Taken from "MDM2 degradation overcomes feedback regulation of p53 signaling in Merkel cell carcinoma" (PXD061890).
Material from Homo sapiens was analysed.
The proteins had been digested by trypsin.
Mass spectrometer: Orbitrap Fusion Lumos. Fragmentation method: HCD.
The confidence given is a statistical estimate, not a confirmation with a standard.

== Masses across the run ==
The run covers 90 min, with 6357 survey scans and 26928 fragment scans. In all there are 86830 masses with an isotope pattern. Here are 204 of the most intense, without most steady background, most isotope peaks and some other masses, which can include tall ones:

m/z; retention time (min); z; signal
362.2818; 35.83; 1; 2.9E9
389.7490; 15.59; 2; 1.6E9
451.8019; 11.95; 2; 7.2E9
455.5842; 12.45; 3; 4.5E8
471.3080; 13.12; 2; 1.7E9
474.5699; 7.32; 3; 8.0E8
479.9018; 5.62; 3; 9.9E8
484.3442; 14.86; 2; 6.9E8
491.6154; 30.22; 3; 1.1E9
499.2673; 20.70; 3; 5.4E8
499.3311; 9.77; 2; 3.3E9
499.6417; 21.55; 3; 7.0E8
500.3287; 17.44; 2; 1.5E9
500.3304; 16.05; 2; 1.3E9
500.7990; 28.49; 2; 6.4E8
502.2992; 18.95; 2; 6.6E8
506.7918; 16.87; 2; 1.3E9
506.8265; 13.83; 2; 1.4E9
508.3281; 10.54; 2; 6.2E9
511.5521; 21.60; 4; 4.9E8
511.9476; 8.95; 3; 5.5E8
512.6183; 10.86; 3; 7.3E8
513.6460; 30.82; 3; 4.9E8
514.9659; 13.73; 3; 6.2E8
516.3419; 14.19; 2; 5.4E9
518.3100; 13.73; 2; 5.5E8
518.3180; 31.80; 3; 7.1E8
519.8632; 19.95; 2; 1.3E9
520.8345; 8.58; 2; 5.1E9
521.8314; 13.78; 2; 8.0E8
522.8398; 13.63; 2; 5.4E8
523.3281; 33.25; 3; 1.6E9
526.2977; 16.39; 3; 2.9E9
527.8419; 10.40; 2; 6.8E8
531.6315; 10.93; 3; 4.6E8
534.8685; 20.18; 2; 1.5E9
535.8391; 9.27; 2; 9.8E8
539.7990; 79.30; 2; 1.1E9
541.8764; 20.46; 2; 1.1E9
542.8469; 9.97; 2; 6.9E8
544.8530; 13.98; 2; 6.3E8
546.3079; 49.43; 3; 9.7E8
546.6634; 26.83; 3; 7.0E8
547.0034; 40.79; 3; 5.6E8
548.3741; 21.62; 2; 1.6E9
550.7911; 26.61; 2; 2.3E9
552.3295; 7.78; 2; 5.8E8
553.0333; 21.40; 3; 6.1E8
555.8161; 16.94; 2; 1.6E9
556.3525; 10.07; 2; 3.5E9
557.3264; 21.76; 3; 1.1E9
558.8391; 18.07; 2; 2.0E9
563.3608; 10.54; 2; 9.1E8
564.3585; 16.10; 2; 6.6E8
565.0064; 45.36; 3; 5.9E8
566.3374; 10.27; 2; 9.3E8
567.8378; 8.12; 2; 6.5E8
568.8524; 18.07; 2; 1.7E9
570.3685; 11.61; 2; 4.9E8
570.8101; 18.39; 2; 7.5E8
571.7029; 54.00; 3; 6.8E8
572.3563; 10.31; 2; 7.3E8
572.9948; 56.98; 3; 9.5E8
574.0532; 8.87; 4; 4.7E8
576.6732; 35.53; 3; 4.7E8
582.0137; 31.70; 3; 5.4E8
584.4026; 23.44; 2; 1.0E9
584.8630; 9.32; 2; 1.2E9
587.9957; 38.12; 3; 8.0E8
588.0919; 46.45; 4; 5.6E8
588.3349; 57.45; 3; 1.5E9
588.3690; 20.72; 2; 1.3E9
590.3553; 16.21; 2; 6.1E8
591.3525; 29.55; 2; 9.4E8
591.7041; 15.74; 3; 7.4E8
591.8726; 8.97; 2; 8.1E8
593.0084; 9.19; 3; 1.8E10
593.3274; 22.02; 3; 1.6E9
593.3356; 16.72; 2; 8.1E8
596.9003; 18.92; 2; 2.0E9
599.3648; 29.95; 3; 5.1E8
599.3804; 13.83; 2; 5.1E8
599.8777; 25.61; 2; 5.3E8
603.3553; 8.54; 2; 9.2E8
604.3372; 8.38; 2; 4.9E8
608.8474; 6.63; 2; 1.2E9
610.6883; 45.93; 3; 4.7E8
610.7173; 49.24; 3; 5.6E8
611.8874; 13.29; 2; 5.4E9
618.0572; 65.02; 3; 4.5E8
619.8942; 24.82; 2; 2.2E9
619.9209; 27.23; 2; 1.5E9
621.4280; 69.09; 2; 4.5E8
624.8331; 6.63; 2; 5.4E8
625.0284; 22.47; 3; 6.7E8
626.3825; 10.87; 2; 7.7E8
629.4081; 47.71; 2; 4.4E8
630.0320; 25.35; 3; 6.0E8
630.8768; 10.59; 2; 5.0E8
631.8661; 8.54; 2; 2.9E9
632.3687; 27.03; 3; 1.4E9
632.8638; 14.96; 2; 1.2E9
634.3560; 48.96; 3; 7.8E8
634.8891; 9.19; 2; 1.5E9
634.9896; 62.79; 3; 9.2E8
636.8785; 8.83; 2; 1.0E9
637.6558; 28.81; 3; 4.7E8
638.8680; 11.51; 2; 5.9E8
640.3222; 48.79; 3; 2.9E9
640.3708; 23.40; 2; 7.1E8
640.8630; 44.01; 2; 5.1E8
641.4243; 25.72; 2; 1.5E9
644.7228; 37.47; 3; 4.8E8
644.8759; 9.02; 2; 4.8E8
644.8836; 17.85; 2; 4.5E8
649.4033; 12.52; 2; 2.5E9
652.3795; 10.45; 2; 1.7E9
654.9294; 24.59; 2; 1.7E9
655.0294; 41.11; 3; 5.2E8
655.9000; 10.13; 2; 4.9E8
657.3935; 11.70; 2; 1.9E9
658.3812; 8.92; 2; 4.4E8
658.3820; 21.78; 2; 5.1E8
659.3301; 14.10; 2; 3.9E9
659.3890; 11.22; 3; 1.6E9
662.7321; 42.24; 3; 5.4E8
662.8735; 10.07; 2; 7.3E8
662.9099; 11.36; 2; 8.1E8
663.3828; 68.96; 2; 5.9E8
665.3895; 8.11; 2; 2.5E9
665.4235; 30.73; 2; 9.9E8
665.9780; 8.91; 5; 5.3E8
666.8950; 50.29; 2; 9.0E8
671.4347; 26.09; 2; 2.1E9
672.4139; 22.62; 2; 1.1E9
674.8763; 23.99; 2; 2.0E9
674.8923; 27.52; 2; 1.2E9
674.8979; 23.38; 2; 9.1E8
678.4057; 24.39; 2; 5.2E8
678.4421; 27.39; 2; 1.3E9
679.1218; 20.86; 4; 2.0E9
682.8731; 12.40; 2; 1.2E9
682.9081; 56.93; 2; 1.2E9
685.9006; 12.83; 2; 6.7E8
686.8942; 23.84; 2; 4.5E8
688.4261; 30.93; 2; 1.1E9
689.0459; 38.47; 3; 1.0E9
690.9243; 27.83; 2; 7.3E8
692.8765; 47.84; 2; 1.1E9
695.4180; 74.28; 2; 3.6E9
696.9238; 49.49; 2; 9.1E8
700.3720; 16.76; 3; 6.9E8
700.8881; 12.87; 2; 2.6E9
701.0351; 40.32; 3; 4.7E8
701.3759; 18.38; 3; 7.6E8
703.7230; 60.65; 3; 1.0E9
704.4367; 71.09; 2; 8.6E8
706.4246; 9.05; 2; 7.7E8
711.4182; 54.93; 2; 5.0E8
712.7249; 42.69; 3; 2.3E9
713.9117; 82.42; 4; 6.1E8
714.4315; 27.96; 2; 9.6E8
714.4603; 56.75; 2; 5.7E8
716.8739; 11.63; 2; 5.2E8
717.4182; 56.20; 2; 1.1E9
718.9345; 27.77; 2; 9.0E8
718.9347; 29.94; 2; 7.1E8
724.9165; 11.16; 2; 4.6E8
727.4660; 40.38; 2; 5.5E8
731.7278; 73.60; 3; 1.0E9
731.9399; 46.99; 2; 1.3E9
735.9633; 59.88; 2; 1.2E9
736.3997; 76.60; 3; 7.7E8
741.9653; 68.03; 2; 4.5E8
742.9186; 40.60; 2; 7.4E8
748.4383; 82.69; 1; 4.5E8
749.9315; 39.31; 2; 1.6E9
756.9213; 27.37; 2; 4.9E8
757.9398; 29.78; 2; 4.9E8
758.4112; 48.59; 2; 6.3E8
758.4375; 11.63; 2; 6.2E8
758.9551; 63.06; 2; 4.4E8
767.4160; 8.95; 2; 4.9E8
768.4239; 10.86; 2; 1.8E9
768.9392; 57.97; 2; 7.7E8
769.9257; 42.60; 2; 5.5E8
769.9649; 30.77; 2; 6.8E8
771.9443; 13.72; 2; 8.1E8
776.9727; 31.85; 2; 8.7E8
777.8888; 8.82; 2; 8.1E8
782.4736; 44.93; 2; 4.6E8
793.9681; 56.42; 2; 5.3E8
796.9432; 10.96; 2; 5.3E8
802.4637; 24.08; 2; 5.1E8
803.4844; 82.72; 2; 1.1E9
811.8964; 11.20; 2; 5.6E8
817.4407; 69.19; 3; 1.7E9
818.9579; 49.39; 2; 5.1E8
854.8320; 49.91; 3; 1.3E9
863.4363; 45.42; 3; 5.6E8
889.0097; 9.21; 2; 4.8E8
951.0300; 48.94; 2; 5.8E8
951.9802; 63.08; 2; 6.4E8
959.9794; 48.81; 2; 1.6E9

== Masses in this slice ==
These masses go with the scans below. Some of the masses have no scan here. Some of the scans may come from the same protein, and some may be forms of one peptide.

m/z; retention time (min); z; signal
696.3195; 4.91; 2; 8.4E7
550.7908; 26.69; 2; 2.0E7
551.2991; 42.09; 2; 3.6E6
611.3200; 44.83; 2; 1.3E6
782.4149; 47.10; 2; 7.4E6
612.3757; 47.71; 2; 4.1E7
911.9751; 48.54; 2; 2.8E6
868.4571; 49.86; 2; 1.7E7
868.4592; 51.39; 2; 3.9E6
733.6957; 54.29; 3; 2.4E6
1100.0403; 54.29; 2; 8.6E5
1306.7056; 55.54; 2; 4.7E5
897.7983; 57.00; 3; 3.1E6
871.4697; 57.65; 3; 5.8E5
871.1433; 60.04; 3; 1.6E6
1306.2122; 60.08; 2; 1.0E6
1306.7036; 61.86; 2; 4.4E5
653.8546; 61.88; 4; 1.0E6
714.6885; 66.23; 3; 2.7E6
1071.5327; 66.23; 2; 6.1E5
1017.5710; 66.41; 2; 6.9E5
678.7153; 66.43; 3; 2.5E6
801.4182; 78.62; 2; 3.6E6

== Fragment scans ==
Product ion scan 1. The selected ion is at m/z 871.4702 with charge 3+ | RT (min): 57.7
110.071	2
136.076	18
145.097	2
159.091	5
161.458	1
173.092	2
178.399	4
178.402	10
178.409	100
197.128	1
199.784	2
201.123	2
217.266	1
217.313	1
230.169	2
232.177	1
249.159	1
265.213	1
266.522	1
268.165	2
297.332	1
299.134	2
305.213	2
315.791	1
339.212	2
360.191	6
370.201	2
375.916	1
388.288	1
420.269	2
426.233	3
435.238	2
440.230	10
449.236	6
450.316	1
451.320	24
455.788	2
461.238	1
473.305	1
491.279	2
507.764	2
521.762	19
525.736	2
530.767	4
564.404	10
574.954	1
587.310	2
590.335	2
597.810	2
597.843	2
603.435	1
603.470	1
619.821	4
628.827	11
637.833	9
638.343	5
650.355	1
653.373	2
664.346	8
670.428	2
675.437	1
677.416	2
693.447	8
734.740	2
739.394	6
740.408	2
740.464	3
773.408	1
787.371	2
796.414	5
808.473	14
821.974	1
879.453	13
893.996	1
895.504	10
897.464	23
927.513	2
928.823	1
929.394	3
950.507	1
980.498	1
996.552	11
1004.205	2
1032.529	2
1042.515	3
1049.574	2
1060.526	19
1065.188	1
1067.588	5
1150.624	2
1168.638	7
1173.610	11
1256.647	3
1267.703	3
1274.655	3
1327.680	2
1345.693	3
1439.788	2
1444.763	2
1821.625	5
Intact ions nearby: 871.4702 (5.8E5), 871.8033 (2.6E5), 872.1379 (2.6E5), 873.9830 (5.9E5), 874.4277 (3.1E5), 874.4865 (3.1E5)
Assignment: [+304.2071]-GEFTGTYITAVTATSN[+0.9840]EIK[+304.2071]
Posterior probability: 99%
Annotation: y1 = 451.32, b6 = 897.46, b7 = 1060.53, Imm-Y = 136.08, y4 = 808.47, b6-H2O = 879.45, b8 = 1173.61, y6 = 996.55, y5 = 895.50, y2 = 564.40, y3 = 693.45, y8 = 1168.64, YITA internal = 449.24, b4 = 739.39, b3 = 638.34, b5 = 796.41, y7 = 1067.59, b9 = 1274.66, b7-H2O = 1042.52, b10 = 1345.69, y9 = 1267.70, b9-H2O = 1256.65, TA-CO internal = 145.10, VT internal = 201.12, TA internal = 173.09, a7 = 1032.53, y11 = 1439.79, b2 = 491.28, y7-H2O = 1049.57, y8-H2O = 1150.62, b11 = 1444.76, b10-H2O = 1327.68, intact tag = 305.21, y3-H2O = 675.44

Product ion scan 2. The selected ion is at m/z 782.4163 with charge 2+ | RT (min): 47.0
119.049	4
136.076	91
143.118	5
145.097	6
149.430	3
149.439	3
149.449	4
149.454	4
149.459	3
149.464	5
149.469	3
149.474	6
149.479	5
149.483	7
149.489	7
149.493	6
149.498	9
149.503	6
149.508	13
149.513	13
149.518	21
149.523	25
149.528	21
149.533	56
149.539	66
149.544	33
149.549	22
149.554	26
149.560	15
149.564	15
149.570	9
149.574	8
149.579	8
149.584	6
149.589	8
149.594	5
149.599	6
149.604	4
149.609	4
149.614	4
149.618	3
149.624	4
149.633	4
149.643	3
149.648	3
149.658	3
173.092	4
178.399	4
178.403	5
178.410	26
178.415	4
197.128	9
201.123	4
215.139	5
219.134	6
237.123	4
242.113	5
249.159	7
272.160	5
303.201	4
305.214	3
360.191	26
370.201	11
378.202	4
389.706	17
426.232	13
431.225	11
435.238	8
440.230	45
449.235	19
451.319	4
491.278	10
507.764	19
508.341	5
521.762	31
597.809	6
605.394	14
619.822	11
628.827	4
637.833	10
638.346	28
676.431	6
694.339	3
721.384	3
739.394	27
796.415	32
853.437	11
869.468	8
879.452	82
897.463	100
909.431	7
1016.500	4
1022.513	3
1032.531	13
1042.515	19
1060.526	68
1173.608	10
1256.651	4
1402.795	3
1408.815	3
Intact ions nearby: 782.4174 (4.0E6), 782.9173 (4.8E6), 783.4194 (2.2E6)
Relative to scan 1, this peptide measures about 1048.57 Da lighter. Shared peaks include scan 1's b2, b3, b4, b5, b6, b7 and b8. Moved by the same mass: that scan's y9 to 219.13 (y2 here).
Assignment: [+304.2071]-GEFTGTYITAVT
Posterior probability: 99%
Annotation: b6 = 897.46, Imm-Y = 136.08, b6-H2O = 879.45, b7 = 1060.53, b5 = 796.42, b3 = 638.35, b4 = 739.39, TYI-H2O internal = 360.19, b7-H2O = 1042.52, YITA internal = 449.24, a7 = 1032.53, b8 = 1173.61, b2 = 491.28, a6 = 869.47, y2 = 219.13, y3-H2O = 272.16, y2-H2O = 201.12, TYI internal = 378.20, b9-H2O = 1256.65, b4-H2O = 721.38, intact tag = 305.21

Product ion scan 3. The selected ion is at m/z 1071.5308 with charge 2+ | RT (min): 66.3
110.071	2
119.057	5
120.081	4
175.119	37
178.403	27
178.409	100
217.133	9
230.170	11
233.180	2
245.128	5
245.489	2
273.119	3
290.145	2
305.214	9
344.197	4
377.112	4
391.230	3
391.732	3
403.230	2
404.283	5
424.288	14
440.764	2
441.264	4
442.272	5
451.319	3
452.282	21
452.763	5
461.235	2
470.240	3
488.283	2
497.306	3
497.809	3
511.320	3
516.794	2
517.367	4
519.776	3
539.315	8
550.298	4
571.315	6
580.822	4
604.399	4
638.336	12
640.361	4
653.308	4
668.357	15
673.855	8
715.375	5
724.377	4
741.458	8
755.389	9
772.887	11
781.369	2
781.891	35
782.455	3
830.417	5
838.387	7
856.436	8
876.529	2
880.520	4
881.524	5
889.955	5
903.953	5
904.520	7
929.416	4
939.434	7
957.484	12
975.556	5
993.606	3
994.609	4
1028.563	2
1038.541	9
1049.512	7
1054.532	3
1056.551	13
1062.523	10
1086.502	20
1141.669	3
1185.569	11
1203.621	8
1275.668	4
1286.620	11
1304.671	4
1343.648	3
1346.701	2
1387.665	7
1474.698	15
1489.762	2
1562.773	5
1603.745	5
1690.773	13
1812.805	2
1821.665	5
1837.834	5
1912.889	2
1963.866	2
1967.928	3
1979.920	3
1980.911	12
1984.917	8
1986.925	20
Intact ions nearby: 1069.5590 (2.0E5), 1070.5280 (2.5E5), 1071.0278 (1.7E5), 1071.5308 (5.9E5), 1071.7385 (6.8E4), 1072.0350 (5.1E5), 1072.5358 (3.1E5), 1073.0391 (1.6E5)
Assignment: [+304.2071]-FSESTTVFTGQCFIDR
Posterior probability: 99%
Annotation: y1 = 175.12, b1 = 452.28, y9 = 1086.50, b3 = 668.36, y13 = 1474.70, a1 = 424.29, b7 = 1056.55, y15 = 1690.77, b6 = 957.48, y10 = 1185.57, y11 = 1286.62, parent-H2O 2+ = 1062.52, b7-H2O = 1038.54, b4 = 755.39, intact tag = 305.21, b2 = 539.32, b8 = 1203.62, b5 = 856.44, y8 = 939.43, y12 = 1387.67, y7 = 838.39, y14 = 1603.75, b9 = 1304.67, Imm-F = 120.08, y5 = 653.31, a3 = 640.36, y4 = 550.30, b15 = 1967.93, y2-NH3 = 273.12, a2 = 511.32, y2 = 290.15, y3 = 403.23, a7 = 1028.56, y6 = 781.37

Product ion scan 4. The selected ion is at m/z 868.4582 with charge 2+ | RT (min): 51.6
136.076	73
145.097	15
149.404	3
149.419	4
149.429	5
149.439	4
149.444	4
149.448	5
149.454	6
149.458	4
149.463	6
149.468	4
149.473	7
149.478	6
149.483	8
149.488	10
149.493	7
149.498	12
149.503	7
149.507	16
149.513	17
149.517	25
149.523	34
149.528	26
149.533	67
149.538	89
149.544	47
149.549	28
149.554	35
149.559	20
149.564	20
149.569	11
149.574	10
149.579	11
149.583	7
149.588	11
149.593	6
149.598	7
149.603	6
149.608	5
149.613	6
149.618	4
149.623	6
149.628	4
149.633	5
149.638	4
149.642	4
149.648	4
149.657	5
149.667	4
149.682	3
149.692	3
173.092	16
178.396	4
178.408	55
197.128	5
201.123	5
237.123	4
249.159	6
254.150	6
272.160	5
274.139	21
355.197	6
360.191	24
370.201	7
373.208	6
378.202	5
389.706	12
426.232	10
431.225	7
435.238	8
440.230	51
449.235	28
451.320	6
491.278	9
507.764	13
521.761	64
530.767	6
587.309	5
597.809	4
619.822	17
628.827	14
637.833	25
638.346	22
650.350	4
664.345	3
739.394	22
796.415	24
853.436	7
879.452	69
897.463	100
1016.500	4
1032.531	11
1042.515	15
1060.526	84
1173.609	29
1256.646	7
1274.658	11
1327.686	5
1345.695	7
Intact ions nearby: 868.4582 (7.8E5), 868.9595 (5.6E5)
Compared with scan 2, this peptide measures about 172.08 Da heavier. Recurring here: that scan's b2, b3, b4, b5, b6, b7 and b8.
Assignment: [+304.2071]-GEFTGTYITAVTAT
Posterior probability: 99%
Annotation: b6 = 897.46, b7 = 1060.53, Imm-Y = 136.08, b6-H2O = 879.45, b8 = 1173.61, TYI-H2O internal = 360.19, b5 = 796.42, b4 = 739.39, b3 = 638.35, y3-H2O = 274.14, y2-H2O = 173.09, b7-H2O = 1042.52, a7 = 1032.53, b9 = 1274.66, b2 = 491.28, b10 = 1345.70, b9-H2O = 1256.65, y4-H2O = 373.21, TAV-H2O internal = 254.15, b10-H2O = 1327.69, TAV internal = 272.16, TYI internal = 378.20

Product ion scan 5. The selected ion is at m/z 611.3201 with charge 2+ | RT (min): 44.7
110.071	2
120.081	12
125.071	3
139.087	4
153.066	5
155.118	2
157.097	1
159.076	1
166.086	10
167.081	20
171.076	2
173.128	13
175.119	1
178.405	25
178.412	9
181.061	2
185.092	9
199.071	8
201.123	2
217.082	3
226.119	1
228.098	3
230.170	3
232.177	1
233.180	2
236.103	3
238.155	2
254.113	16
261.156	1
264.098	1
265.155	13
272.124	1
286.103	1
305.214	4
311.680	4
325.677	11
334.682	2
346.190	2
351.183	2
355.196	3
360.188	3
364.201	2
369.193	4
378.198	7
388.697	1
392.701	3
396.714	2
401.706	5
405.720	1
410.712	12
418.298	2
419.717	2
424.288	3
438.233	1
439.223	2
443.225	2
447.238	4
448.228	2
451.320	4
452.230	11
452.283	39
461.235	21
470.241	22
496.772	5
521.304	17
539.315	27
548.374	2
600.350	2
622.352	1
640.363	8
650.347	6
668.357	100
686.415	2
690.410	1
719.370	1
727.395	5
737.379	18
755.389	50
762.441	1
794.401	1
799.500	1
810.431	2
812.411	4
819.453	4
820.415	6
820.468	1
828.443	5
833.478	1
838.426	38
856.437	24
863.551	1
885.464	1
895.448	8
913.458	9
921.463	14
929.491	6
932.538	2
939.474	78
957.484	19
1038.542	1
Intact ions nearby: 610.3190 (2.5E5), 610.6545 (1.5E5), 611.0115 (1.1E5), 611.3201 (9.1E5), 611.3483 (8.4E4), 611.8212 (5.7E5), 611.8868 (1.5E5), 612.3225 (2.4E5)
Relative to scan 3, this peptide measures about 920.42 Da lighter. Recurring here: that scan's b1, b2, b3, b4, b5 and b6. Moved by the same mass: that scan's y9 to 166.09 (y1 here), y10 to 265.16 (y2 here).
Assignment: [+304.2071]-FSESTTVF
Posterior probability: 99%
Annotation: b3 = 668.36, b6-H2O = 939.47, b4 = 755.39, b1 = 452.28, b5-H2O = 838.43, b2 = 539.32, b5 = 856.44, b6 = 957.48, b4-H2O = 737.38, b2-H2O = 521.30, TV-CO internal = 173.13, y2 = 265.16, Imm-F = 120.08, y1 = 166.09, SE-H2O internal = 199.07, a3 = 640.36, a6 = 929.49, b3-H2O = 650.35, a4 = 727.40, a5 = 828.44, intact tag = 305.21, a1 = 424.29, SE internal = 217.08, TV internal = 201.12, b7-H2O = 1038.54

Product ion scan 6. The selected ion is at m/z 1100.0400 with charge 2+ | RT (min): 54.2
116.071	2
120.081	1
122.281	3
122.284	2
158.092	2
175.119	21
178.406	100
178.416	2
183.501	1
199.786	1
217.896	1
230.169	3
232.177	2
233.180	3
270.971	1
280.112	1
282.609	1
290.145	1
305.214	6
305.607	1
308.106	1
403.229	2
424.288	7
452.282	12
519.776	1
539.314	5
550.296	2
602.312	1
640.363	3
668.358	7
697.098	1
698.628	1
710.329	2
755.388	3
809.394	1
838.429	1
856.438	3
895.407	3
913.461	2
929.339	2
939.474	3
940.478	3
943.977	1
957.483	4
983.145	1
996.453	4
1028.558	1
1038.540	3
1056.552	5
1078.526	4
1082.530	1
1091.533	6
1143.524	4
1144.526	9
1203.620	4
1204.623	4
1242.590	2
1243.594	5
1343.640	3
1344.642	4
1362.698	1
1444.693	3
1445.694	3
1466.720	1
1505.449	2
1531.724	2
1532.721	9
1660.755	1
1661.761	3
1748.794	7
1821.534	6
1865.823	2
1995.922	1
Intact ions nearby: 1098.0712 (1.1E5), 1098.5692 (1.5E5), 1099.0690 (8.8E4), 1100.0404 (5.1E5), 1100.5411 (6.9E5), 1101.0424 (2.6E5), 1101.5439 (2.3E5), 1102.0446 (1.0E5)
Compared with scan 3, the neutral mass is about 57.02 Da heavier. The peaks in common include scan 3's b5, b6, b7, b8, y1, y2, y3 and y4. Moved by the same mass: scan 3's y5 to 710.33, y7 to 895.41, y8 to 996.45, y9 to 1143.52, y10 to 1242.59.
Assignment: [+304.2071]-FSESTTVFTGQC[+57.0215]FIDR
Posterior probability: 99%
Annotation: y1 = 175.12, b1 = 452.28, b3 = 668.36, a1 = 424.29, intact tag = 305.21, parent-NH3 2+ = 1091.53, b2 = 539.31, b7 = 1056.55, b8 iso1 = 1204.62, y9 = 1143.52, b6 = 957.48, y8 = 996.45, b8 = 1203.62, b4 = 755.39, y12 iso1 = 1445.69, b5 = 856.44, y7 = 895.41, a3 = 640.36, b6-H2O iso1 = 940.48, b6-H2O = 939.47, b7-H2O = 1038.54, y12 = 1444.69, y11 = 1343.64, y10 = 1242.59, y4 = 550.30, y3 = 403.23, y1-NH3 = 158.09, y5 = 710.33, y13 = 1531.72, y14 = 1660.76, a7 = 1028.56, b5-H2O = 838.43, Imm-F = 120.08, y2 = 290.15

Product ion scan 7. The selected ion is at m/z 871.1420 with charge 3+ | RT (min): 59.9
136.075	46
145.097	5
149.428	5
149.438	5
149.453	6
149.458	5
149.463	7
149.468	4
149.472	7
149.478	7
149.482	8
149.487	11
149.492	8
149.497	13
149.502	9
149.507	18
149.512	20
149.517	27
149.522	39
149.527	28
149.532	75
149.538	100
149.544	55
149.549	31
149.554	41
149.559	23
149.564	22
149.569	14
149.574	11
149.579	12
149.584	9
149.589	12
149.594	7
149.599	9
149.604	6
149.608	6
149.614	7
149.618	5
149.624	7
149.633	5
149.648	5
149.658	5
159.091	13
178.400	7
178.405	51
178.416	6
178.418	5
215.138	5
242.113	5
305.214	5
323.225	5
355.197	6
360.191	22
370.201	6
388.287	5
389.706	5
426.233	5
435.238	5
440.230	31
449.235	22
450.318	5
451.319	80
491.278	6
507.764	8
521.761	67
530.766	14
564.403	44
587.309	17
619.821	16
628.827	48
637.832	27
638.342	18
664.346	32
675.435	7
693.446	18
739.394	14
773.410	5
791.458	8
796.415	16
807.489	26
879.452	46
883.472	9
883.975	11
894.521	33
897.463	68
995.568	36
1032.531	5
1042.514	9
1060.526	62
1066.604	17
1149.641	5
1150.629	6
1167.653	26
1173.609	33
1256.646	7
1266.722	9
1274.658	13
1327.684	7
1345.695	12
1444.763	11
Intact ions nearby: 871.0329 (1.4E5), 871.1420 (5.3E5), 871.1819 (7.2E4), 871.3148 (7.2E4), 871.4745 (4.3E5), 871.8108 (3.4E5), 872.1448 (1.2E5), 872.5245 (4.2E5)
Compared with scan 1, the neutral mass is about 0.98 Da lighter. The peaks in common include scan 1's b7, b8, b9, b10, b11, y1, y2 and y3. Shifted by that mass: scan 1's y4 to 807.49, y5 to 894.52, y6 to 995.57, y7 to 1066.60, y8 to 1167.65.
Assignment: [+304.2071]-GEFTGTYITAVTATSNEIK[+304.2071]
Posterior probability: 99%
Annotation: y1 = 451.32, b6 = 897.46, b7 = 1060.53, Imm-Y = 136.08, b6-H2O = 879.45, y2 = 564.40, y6 = 995.57, y5 = 894.52, b8 = 1173.61, y8 = 1167.65, y4 = 807.49, y3 = 693.45, b3 = 638.34, y7 = 1066.60, b5 = 796.42, b4 = 739.39, b9 = 1274.66, b10 = 1345.70, b11 = 1444.76, b7-H2O = 1042.51, y9 = 1266.72, b10-H2O = 1327.68, y3-H2O = 675.44, b9-H2O = 1256.65, b2 = 491.28, y8-NH3 = 1150.63, a7 = 1032.53, intact tag = 305.21, y8-H2O = 1149.64

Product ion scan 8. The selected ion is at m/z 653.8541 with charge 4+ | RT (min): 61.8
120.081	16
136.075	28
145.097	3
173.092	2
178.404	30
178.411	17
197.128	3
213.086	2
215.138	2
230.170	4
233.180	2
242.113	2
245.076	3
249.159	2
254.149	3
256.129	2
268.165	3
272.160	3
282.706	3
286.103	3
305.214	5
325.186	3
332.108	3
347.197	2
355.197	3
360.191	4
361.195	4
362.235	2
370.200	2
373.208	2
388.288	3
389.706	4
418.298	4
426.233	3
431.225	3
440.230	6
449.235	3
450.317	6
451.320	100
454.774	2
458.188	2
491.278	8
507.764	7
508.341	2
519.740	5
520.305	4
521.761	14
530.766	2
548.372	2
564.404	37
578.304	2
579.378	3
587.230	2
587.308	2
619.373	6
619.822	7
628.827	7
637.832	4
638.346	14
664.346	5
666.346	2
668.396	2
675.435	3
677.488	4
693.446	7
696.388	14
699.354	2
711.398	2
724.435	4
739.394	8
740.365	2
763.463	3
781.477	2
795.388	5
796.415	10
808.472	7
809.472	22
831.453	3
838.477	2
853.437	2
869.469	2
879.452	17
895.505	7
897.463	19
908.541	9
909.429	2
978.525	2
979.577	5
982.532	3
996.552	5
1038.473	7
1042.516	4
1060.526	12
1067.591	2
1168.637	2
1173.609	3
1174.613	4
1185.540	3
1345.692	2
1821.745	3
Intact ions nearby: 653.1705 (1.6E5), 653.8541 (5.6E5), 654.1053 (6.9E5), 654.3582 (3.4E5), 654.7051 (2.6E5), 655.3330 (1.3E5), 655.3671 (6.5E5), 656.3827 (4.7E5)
The same neutral mass as scan 1, in a different charge state, but 4 min later. Recurring here: that scan's y1, y2, y3, y4, y5, y6, y7 and y8.
Assignment: [+304.2071]-GEFTGTYITAVTATSN[+0.9840]EIK[+304.2071]
Posterior probability: 99%
Annotation: y1 = 451.32, y2 = 564.40, Imm-Y = 136.08, b6 = 897.46, b6-H2O = 879.45, Imm-F = 120.08, b3 = 638.35, b7 = 1060.53, b5 = 796.42, b2 = 491.28, b4 = 739.39, y3 = 693.45, y5 = 895.51, y4 = 808.47, y6 = 996.55, intact tag = 305.21, b7-H2O = 1042.52, b8 iso1 = 1174.61, TA-CO internal = 145.10, y2 2+ = 282.71, y3-H2O = 675.44, N[+0.9840]E internal = 245.08, IT-H2O internal = 197.13, b8 = 1173.61, TAV-H2O internal = 254.15, TAV internal = 272.16, SN[+0.9840]E internal = 332.11, y8 = 1168.64, TA internal = 173.09, a6 = 869.47, TAVT internal = 373.21, y7 = 1067.59, b1 = 362.24, IT internal = 215.14, b10 = 1345.69, y11-H2O 2+ = 711.40

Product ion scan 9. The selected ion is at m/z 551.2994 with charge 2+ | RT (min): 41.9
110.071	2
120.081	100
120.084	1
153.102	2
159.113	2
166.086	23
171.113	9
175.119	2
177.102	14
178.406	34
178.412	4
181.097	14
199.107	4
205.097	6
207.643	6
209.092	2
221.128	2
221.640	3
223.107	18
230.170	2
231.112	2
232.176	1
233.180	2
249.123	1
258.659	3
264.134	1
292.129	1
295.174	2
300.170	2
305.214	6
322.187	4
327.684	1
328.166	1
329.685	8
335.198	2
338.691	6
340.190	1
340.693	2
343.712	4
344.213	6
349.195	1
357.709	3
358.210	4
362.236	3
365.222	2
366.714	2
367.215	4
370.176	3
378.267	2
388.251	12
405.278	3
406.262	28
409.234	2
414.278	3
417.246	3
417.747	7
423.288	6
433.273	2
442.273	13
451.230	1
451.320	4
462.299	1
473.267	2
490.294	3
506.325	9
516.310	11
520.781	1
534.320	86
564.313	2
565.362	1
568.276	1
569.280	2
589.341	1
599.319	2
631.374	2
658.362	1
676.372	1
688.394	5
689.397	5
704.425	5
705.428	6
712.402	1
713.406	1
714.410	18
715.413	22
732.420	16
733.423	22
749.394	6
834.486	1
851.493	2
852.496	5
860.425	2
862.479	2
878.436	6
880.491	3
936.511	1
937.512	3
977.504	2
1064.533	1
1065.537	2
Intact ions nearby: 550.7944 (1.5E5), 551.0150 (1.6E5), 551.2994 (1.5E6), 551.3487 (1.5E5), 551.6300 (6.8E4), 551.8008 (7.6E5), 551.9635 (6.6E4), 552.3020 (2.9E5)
Assignment: [+304.2071]-TQPTFGF
Posterior probability: 98%
Annotation: Imm-F = 120.08, b2 = 534.32, b1 = 406.26, y1 = 166.09, b4-H2O = 714.41, y2 = 223.11, b4 = 732.42, PT-H2O internal = 181.10, b2-H2O = 516.31, a2 = 506.33, PT-CO internal = 171.11, intact tag = 305.21, y2-H2O = 205.10, a4 = 704.43, PT internal = 199.11, y3 = 370.18, TF-CO internal = 221.13, b3 = 631.37, a1 = 378.27, TF-H2O internal = 231.11, b6 = 936.51, y5 = 568.28, TF internal = 249.12

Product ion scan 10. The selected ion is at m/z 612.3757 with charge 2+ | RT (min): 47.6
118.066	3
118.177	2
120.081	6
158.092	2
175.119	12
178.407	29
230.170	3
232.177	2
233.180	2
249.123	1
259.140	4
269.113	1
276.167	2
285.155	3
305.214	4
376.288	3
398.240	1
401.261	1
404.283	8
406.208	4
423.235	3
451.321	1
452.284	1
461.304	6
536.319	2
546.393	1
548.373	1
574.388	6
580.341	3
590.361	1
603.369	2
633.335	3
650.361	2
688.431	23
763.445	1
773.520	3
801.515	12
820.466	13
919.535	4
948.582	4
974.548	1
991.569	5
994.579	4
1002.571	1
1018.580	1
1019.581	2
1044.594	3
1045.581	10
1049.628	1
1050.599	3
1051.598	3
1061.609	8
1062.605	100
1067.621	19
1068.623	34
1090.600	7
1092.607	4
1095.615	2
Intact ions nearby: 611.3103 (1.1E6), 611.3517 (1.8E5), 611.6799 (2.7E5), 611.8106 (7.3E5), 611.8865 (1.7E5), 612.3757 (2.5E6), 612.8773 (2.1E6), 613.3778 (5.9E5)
Assignment: [+304.2071]-VGINIFTR
Posterior probability: 99%
Annotation: b4 = 688.43, y7 = 820.47, y1 = 175.12, b5 = 801.52, b1 = 404.28, b2 = 461.30, Imm-F = 120.08, b3 = 574.39, y2-NH3 = 259.14, y3-NH3 = 406.21, b6 = 948.58, intact tag = 305.21, a1 = 376.29, y5-NH3 = 633.34, a5 = 773.52, y3 = 423.24, GIN internal = 285.16, y4 = 536.32, y5 = 650.36, y2 = 276.17, parent-H2O 2+ = 603.37, y1-NH3 = 158.09, GINI internal = 398.24, a3 = 546.39, y6 = 763.45, b7 = 1049.63

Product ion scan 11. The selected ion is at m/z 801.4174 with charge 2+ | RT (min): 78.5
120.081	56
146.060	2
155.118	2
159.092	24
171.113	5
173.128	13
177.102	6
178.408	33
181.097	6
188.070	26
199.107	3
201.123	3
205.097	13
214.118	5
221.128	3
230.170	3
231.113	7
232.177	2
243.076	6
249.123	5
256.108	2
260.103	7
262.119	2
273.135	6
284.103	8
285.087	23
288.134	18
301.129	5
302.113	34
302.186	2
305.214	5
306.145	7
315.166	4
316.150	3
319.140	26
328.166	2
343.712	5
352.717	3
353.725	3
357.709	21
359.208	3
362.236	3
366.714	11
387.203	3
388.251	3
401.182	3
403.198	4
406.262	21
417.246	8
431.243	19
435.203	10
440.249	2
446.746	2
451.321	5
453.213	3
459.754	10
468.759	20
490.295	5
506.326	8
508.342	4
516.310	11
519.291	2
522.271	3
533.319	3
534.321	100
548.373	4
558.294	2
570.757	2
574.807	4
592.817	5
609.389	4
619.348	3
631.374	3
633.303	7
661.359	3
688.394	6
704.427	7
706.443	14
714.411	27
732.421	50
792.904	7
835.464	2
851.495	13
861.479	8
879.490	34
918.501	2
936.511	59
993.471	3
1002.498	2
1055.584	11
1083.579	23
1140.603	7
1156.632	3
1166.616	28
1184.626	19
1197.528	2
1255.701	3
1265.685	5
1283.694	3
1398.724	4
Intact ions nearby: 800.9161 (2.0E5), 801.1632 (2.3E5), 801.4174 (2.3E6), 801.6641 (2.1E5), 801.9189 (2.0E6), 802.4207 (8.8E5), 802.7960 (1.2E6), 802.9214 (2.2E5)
Against scan 9, this peptide measures about 500.24 Da heavier. The peaks in common include that scan's b1, b2, b3, b4 and b6.
Assignment: [+304.2071]-TQPTFGFTVNW
Posterior probability: 99%
Annotation: b2 = 534.32, b6 = 936.51, Imm-F = 120.08, b4 = 732.42, y2-NH3 = 302.11, b5 = 879.49, b8-H2O = 1166.62, b4-H2O = 714.41, y2 = 319.14, Imm-W = 159.09, b7 = 1083.58, b1 = 406.26, b8 = 1184.63, TFG-H2O internal = 288.13, a5 = 851.50, y1 = 205.10, TV-CO internal = 173.13, a7 = 1055.58, b2-H2O = 516.31, b5-H2O = 861.48, a2 = 506.33, TF-H2O internal = 231.11, TFG internal = 306.15, a4 = 704.43, parent-NH3 2+ = 792.90, PT-H2O internal = 181.10, TF internal = 249.12, VN internal = 214.12, b9-H2O = 1265.69, intact tag = 305.21, y2-H2O = 301.13, PT-CO internal = 171.11, PTFG internal = 403.20, TVN internal = 315.17, a8 = 1156.63, TF-CO internal = 221.13, TV internal = 201.12, b9 = 1283.69, b3 = 631.37, y3-NH3 = 401.18, a9 = 1255.70, PT internal = 199.11, TFGF internal = 453.21, b6-H2O = 918.50

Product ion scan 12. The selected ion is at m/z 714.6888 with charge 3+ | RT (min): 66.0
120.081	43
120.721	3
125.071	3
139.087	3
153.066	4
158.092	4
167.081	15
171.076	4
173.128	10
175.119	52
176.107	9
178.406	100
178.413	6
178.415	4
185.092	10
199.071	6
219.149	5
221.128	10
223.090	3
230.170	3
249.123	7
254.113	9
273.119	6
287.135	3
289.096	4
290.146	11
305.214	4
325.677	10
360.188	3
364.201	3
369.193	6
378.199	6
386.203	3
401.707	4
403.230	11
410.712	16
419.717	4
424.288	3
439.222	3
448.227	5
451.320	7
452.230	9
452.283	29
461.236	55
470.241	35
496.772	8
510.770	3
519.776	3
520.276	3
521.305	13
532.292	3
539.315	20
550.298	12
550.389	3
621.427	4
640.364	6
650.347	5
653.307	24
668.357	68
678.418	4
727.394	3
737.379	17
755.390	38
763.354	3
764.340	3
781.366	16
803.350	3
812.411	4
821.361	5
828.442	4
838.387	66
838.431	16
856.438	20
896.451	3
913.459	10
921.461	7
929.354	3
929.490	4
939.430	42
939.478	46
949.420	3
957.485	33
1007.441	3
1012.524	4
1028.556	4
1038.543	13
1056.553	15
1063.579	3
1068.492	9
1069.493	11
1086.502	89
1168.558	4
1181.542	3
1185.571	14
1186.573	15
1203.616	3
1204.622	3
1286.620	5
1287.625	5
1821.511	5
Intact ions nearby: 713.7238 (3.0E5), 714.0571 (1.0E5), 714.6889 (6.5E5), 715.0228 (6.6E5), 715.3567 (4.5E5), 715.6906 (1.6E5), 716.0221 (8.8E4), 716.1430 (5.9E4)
Same neutral mass as scan 3, in a different charge state and at about the same time. Shared peaks include that scan's y4, y5, y6, y7, y8, y9, y10 and y11.
Assignment: [+304.2071]-FSESTTVFTGQCFIDR
Posterior probability: 99%
Annotation: y9 = 1086.50, b3 = 668.36, y7 = 838.39, y1 = 175.12, b6-H2O = 939.48, Imm-F = 120.08, y8 = 939.43, b4 = 755.39, b6 = 957.49, b1 = 452.28, y5 = 653.31, b5 = 856.44, b2 = 539.32, b4-H2O = 737.38, y6 = 781.37, b5-H2O = 838.43, y10 iso1 = 1186.57, b7 = 1056.55, y10 = 1185.57, b2-H2O = 521.31, b7-H2O = 1038.54, y4 = 550.30, y9-H2O iso1 = 1069.49, y2 = 290.15, y3 = 403.23, FT-CO internal = 221.13, y9-H2O = 1068.49, FT internal = 249.12, y2-NH3 = 273.12, a3 = 640.36, y11 iso1 = 1287.63, y7-NH3 = 821.36, y11 = 1286.62, b3-H2O = 650.35, a7 = 1028.56, a6 = 929.49, a5 = 828.44, y1-NH3 = 158.09, intact tag = 305.21, GQC internal = 289.10, y6-NH3 = 764.34, TGQ internal = 287.14, y6-H2O = 763.35, y3-NH3 = 386.20, a1 = 424.29, a4 = 727.39, b8 iso1 = 1204.62, b8 = 1203.62, y4-H2O = 532.29

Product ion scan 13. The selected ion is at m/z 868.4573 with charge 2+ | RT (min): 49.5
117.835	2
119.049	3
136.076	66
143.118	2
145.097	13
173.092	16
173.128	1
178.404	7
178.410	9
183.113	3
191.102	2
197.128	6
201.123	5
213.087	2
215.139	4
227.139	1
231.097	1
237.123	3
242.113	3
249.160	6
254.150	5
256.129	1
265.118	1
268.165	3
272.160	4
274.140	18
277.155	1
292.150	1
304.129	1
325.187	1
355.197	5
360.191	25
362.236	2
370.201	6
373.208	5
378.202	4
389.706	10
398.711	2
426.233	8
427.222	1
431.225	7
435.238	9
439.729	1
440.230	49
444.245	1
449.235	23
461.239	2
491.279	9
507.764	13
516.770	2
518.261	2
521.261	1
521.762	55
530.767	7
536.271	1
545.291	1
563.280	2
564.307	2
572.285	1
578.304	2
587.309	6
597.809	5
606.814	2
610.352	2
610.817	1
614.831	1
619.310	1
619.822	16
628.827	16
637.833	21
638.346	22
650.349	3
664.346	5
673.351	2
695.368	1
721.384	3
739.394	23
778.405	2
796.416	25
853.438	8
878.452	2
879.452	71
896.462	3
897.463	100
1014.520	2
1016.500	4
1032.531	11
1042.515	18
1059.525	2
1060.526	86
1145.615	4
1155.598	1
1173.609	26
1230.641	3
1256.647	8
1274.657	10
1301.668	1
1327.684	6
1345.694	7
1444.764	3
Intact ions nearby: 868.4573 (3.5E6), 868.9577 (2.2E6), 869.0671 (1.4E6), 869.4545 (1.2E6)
The same precursor as scan 4, but 2 min earlier. Shared peaks include scan 4's b3, b4, b5, b6, b7, b8, b9 and b10.
Assignment: [+304.2071]-GEFTGTYITAVTAT
Posterior probability: 99%
Annotation: b6 = 897.46, b7 = 1060.53, b6-H2O = 879.45, Imm-Y = 136.08, b8 = 1173.61, b5 = 796.42, TYI-H2O internal = 360.19, b4 = 739.39, YITA internal = 449.24, b3 = 638.35, b7-H2O = 1042.52, y3-H2O = 274.14, y2-H2O = 173.09, a7 = 1032.53, b9 = 1274.66, b2 = 491.28, b9-H2O = 1256.65, b10 = 1345.69, YI-CO internal = 249.16, b10-H2O = 1327.68, IT-H2O internal = 197.13, y4-H2O = 373.21, VT internal = 201.12, TAV-H2O internal = 254.15, TAV internal = 272.16, a8 = 1145.62, TYI internal = 378.20, IT internal = 215.14, b4-H2O = 721.38, TY-CO internal = 237.12, VT-H2O internal = 183.11, b11 = 1444.76, a3 = 610.35, b5-H2O = 778.41, b1 = 362.24, y2 = 191.10, y5-H2O = 444.25, y3 = 292.15, TY internal = 265.12, YI internal = 277.16, b8-H2O = 1155.60, y6-H2O = 545.29, VT-CO internal = 173.13

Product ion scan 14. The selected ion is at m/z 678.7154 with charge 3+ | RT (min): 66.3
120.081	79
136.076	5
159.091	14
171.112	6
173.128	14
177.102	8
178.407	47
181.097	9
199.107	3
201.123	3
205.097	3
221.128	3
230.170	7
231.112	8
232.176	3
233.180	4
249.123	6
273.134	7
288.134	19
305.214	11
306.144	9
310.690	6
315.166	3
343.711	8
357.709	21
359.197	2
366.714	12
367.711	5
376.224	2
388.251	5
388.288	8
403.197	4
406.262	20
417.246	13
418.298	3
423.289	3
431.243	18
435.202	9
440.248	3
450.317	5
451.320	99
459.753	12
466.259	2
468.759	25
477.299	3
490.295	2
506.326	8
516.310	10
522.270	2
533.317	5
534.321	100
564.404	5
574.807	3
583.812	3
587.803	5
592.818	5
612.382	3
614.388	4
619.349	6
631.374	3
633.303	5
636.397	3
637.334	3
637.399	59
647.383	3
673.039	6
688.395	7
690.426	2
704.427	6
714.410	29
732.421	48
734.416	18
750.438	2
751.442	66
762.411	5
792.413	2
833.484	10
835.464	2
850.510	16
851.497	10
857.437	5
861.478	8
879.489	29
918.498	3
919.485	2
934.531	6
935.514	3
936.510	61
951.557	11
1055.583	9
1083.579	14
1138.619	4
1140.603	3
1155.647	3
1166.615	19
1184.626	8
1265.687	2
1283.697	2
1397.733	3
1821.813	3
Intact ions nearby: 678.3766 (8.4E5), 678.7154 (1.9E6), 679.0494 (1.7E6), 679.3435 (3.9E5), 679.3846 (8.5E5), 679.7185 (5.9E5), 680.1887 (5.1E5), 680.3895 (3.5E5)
Relative to scan 11, this peptide measures about 432.30 Da heavier. Shared peaks include that scan's b2, b3, b4, b5, b6, b7, b8 and b9. Shifted by that mass: scan 11's y1 to 637.40 (y2 here), y2 to 751.44 (y3 here).
Assignment: [+304.2071]-TQPTFGFTVNWK[+304.2071]
Posterior probability: 99%
Annotation: b2 = 534.32, y1 = 451.32, Imm-F = 120.08, y3 = 751.44, b6 = 936.51, y2 = 637.40, b4 = 732.42, b4-H2O = 714.41, b5 = 879.49, b1 = 406.26, b8-H2O = 1166.62, TFG-H2O internal = 288.13, y3-NH3 = 734.42, y4 = 850.51, Imm-W = 159.09, TV-CO internal = 173.13, b7 = 1083.58, y4-NH3 2+ = 417.25, y5 = 951.56, intact tag = 305.21, a5 = 851.50, y4-NH3 = 833.48, b2-H2O = 516.31, PT-H2O internal = 181.10, a7 = 1055.58, TFG internal = 306.14, b5-H2O = 861.48, a2 = 506.33, TF-H2O internal = 231.11, b8 = 1184.63, FG-CO internal = 177.10, y5-NH3 = 934.53, a4 = 704.43, parent-NH3 3+ = 673.04, PT-CO internal = 171.11, y2-NH3 2+ = 310.69, TF internal = 249.12, y3-NH3 2+ = 367.71, PTFG internal = 403.20, y7-NH3 = 1138.62, FG internal = 205.10, y7 = 1155.65, TF-CO internal = 221.13, b3 = 631.37, b6-H2O = 918.50, PT internal = 199.11, TVN internal = 315.17, TV internal = 201.12, b10 = 1397.73, b9 = 1283.70, b6-NH3 = 919.49, y3 2+ = 376.22, b9-H2O = 1265.69

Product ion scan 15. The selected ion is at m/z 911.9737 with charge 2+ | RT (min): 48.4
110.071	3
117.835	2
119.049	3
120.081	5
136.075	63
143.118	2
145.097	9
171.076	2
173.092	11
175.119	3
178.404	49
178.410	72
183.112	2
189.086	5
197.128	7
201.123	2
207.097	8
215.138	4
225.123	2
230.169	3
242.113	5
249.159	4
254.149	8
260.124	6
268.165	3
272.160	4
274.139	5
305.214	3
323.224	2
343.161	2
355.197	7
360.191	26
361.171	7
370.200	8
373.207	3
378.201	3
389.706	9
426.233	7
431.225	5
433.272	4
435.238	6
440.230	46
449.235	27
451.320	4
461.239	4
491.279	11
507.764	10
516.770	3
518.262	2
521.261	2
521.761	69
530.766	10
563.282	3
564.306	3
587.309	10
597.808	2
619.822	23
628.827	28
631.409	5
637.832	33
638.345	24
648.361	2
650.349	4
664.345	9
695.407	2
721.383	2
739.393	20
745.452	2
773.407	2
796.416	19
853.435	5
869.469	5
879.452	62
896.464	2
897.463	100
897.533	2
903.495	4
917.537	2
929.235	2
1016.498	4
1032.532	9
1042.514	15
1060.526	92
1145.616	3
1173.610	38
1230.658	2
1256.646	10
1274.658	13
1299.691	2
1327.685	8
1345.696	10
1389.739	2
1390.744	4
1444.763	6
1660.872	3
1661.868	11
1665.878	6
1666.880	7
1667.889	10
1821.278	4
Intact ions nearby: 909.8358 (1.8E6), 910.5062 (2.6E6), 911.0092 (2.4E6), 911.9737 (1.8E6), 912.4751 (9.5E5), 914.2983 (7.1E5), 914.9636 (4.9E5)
Compared with scan 4, this peptide measures about 87.03 Da heavier. Shared peaks include that scan's b3, b4, b5, b6, b7, b8, b9 and b10.
Assignment: [+304.2071]-GEFTGTYITAVTATS
Posterior probability: 99%
Annotation: b6 = 897.46, b7 = 1060.53, Imm-Y = 136.08, b6-H2O = 879.45, b8 = 1173.61, TYI-H2O internal = 360.19, b3 = 638.35, b4 = 739.39, b5 = 796.42, b7-H2O = 1042.51, b9 = 1274.66, TA internal = 173.09, b2 = 491.28, b9-H2O = 1256.65, b10 = 1345.70, TA-CO internal = 145.10, a7 = 1032.53, y2 = 207.10, TAV-H2O internal = 254.15, b10-H2O = 1327.69, y4-H2O = 361.17, IT-H2O internal = 197.13, b11 = 1444.76, y3-H2O = 260.12, y2-H2O = 189.09, a6 = 869.47, TAT internal = 274.14, Imm-F = 120.08, TAV internal = 272.16, IT internal = 215.14, intact tag = 305.21, TAVT internal = 373.21, TYI internal = 378.20, a8 = 1145.62, b4-H2O = 721.38, VT-H2O internal = 183.11, VT internal = 201.12

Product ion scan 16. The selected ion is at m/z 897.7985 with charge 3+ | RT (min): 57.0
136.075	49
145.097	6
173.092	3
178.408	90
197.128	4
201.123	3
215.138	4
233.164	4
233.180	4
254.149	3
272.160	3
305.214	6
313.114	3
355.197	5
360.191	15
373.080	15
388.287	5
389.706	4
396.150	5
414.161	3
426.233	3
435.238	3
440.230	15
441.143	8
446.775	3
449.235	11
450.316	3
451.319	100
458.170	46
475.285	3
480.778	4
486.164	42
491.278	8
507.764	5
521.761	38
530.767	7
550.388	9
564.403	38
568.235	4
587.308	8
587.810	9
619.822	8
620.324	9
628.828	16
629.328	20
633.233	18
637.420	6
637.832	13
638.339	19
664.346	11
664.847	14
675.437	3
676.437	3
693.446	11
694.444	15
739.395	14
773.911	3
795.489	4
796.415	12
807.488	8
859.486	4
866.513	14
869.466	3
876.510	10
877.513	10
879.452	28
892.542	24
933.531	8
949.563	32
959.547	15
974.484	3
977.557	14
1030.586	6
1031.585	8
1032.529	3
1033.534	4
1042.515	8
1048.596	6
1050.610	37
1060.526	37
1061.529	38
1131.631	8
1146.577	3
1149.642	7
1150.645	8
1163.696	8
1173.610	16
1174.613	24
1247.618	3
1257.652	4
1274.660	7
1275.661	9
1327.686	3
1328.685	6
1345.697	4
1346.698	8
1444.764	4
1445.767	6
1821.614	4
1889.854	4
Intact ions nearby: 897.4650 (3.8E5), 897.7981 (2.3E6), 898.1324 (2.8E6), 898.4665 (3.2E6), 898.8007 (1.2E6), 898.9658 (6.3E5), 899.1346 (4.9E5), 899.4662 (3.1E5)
Compared with scan 7, the neutral mass is about 79.97 Da heavier. The peaks in common include scan 7's b8, b9, b10, b11, y1, y2, y3 and y4. Shifted by that mass: scan 7's y5 to 974.48, y7 to 1146.58, y8 to 1247.62, y9 to 1346.70.
Assignment: [+304.2071]-GEFTGTYITAVTATS[+79.9663]NEIK[+304.2071]
Posterior probability: 98%
Annotation: y1 = 451.32, Imm-Y = 136.08, y2 = 564.40, b7 iso1 = 1061.53, b7 = 1060.53, b6-H2O = 879.45, b8 = 1173.61, y6-H3PO4 = 977.56, y9-H2O 2+ = 664.85, b4 = 739.40, b5 = 796.42, y3 = 693.45, y5-H3PO4 iso1 = 877.51, y5-H3PO4 = 876.51, b9 iso1 = 1275.66, y4 = 807.49, b7-H2O = 1042.52, y9 = 1346.70, b2 = 491.28, y8-H3PO4 iso1 = 1150.65, y8-H3PO4 = 1149.64, b9 = 1274.66, y7-H3PO4 = 1048.60, b11 iso1 = 1445.77, intact tag = 305.21, y9-H2O = 1328.69, b11 = 1444.76, a7 iso1 = 1033.53, b10 = 1345.70, TAV internal = 272.16, a7 = 1032.53, y5 = 974.48, y7 = 1146.58, y8 = 1247.62, y3-H2O = 675.44, TAV-H2O internal = 254.15, b10-H2O = 1327.69

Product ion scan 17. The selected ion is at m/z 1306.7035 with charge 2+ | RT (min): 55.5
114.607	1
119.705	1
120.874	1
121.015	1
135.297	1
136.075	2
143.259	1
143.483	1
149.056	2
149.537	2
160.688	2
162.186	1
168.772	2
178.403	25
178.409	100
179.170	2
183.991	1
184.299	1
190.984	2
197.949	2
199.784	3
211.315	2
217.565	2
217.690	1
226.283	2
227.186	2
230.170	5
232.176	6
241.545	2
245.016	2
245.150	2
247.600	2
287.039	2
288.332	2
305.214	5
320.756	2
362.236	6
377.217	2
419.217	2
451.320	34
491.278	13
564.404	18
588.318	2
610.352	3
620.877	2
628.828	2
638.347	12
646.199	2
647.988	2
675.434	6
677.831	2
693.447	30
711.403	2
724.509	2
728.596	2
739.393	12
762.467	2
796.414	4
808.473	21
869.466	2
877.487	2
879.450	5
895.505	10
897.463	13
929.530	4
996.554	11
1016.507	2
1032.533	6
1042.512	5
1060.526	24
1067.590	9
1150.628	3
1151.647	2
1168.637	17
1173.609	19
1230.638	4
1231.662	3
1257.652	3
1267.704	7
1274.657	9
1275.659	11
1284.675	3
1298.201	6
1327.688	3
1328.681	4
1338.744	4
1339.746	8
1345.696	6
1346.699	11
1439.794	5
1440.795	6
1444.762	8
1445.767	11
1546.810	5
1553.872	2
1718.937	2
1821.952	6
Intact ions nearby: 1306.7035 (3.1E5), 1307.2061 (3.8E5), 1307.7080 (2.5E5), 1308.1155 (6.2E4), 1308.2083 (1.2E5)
Same neutral mass as scan 1, in a different charge state, but 2 min earlier. Recurring here: scan 1's y3, y4, y5, y6, y7, y8, y9 and y11.
Assignment: [+304.2071]-GEFTGTYITAVTATSN[+0.9840]EIK[+304.2071]
Posterior probability: 99%
Annotation: y1 = 451.32, y3 = 693.45, b7 = 1060.53, y4 = 808.47, b8 = 1173.61, y2 = 564.40, y8 = 1168.64, b6 = 897.46, b2 = 491.28, b3 = 638.35, b4 = 739.39, y6 = 996.55, b11 iso1 = 1445.77, b9 iso1 = 1275.66, y5 = 895.51, y7 = 1067.59, b9 = 1274.66, b11 = 1444.76, y9 = 1267.70, y11 iso1 = 1440.80, b10 = 1345.70, y3-H2O = 675.43, b1 = 362.24, a7 = 1032.53, intact tag = 305.21, y11 = 1439.79, b6-H2O = 879.45, b7-H2O = 1042.51, b5 = 796.41, b10-H2O iso1 = 1328.68, y10 = 1338.74, y8-H2O = 1150.63, a3 = 610.35, b10-H2O = 1327.69, a6 = 869.47, y5-H2O = 877.49, a4 = 711.40, Imm-Y = 136.08

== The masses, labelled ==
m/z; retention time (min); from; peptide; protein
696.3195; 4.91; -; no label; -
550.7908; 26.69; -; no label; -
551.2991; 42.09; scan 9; [+304.2071]-TQPTFGF; AVD of Gallus gallus, a contaminant
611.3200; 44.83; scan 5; [+304.2071]-FSESTTVF; AVD of Gallus gallus, a contaminant
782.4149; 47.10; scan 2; [+304.2071]-GEFTGTYITAVT; AVD of Gallus gallus, a contaminant
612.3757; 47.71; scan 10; [+304.2071]-VGINIFTR; AVD of Gallus gallus, a contaminant
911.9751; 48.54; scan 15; [+304.2071]-GEFTGTYITAVTATS; AVD of Gallus gallus, a contaminant
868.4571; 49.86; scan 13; [+304.2071]-GEFTGTYITAVTAT; AVD of Gallus gallus, a contaminant
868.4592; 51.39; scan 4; [+304.2071]-GEFTGTYITAVTAT; AVD of Gallus gallus, a contaminant
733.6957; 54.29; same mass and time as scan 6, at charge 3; [+304.2071]-FSESTTVFTGQC[+57.0215]FIDR; AVD of Gallus gallus, a contaminant
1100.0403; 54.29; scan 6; [+304.2071]-FSESTTVFTGQC[+57.0215]FIDR; AVD of Gallus gallus, a contaminant
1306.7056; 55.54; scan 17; [+304.2071]-GEFTGTYITAVTATSN[+0.9840]EIK[+304.2071]; AVD of Gallus gallus, a contaminant
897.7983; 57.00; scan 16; [+304.2071]-GEFTGTYITAVTATS[+79.9663]NEIK[+304.2071]; AVD of Gallus gallus, a contaminant
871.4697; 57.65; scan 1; [+304.2071]-GEFTGTYITAVTATSN[+0.9840]EIK[+304.2071]; AVD of Gallus gallus, a contaminant
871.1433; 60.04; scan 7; [+304.2071]-GEFTGTYITAVTATSNEIK[+304.2071]; AVD of Gallus gallus, a contaminant
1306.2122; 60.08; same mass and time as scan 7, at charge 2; [+304.2071]-GEFTGTYITAVTATSNEIK[+304.2071]; AVD of Gallus gallus, a contaminant
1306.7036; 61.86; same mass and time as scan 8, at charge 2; [+304.2071]-GEFTGTYITAVTATSN[+0.9840]EIK[+304.2071]; AVD of Gallus gallus, a contaminant
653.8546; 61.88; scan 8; [+304.2071]-GEFTGTYITAVTATSN[+0.9840]EIK[+304.2071]; AVD of Gallus gallus, a contaminant
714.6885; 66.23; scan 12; [+304.2071]-FSESTTVFTGQCFIDR; AVD of Gallus gallus, a contaminant
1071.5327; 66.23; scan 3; [+304.2071]-FSESTTVFTGQCFIDR; AVD of Gallus gallus, a contaminant
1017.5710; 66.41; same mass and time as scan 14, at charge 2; [+304.2071]-TQPTFGFTVNWK[+304.2071]; AVD of Gallus gallus, a contaminant
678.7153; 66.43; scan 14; [+304.2071]-TQPTFGFTVNWK[+304.2071]; AVD of Gallus gallus, a contaminant
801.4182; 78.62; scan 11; [+304.2071]-TQPTFGFTVNW; AVD of Gallus gallus, a contaminant

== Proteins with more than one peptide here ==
- Scans 1, 2, 3, 4, 5, 6, 7, 8, 9, 10, 11, 12, 13, 14, 15, 16 and 17: 10 peptides of Avidin (AVD, P02701, Gallus gallus), a common contaminant. These scans cover residues 51-69, 84-111 and 139-146 of its 152 residues.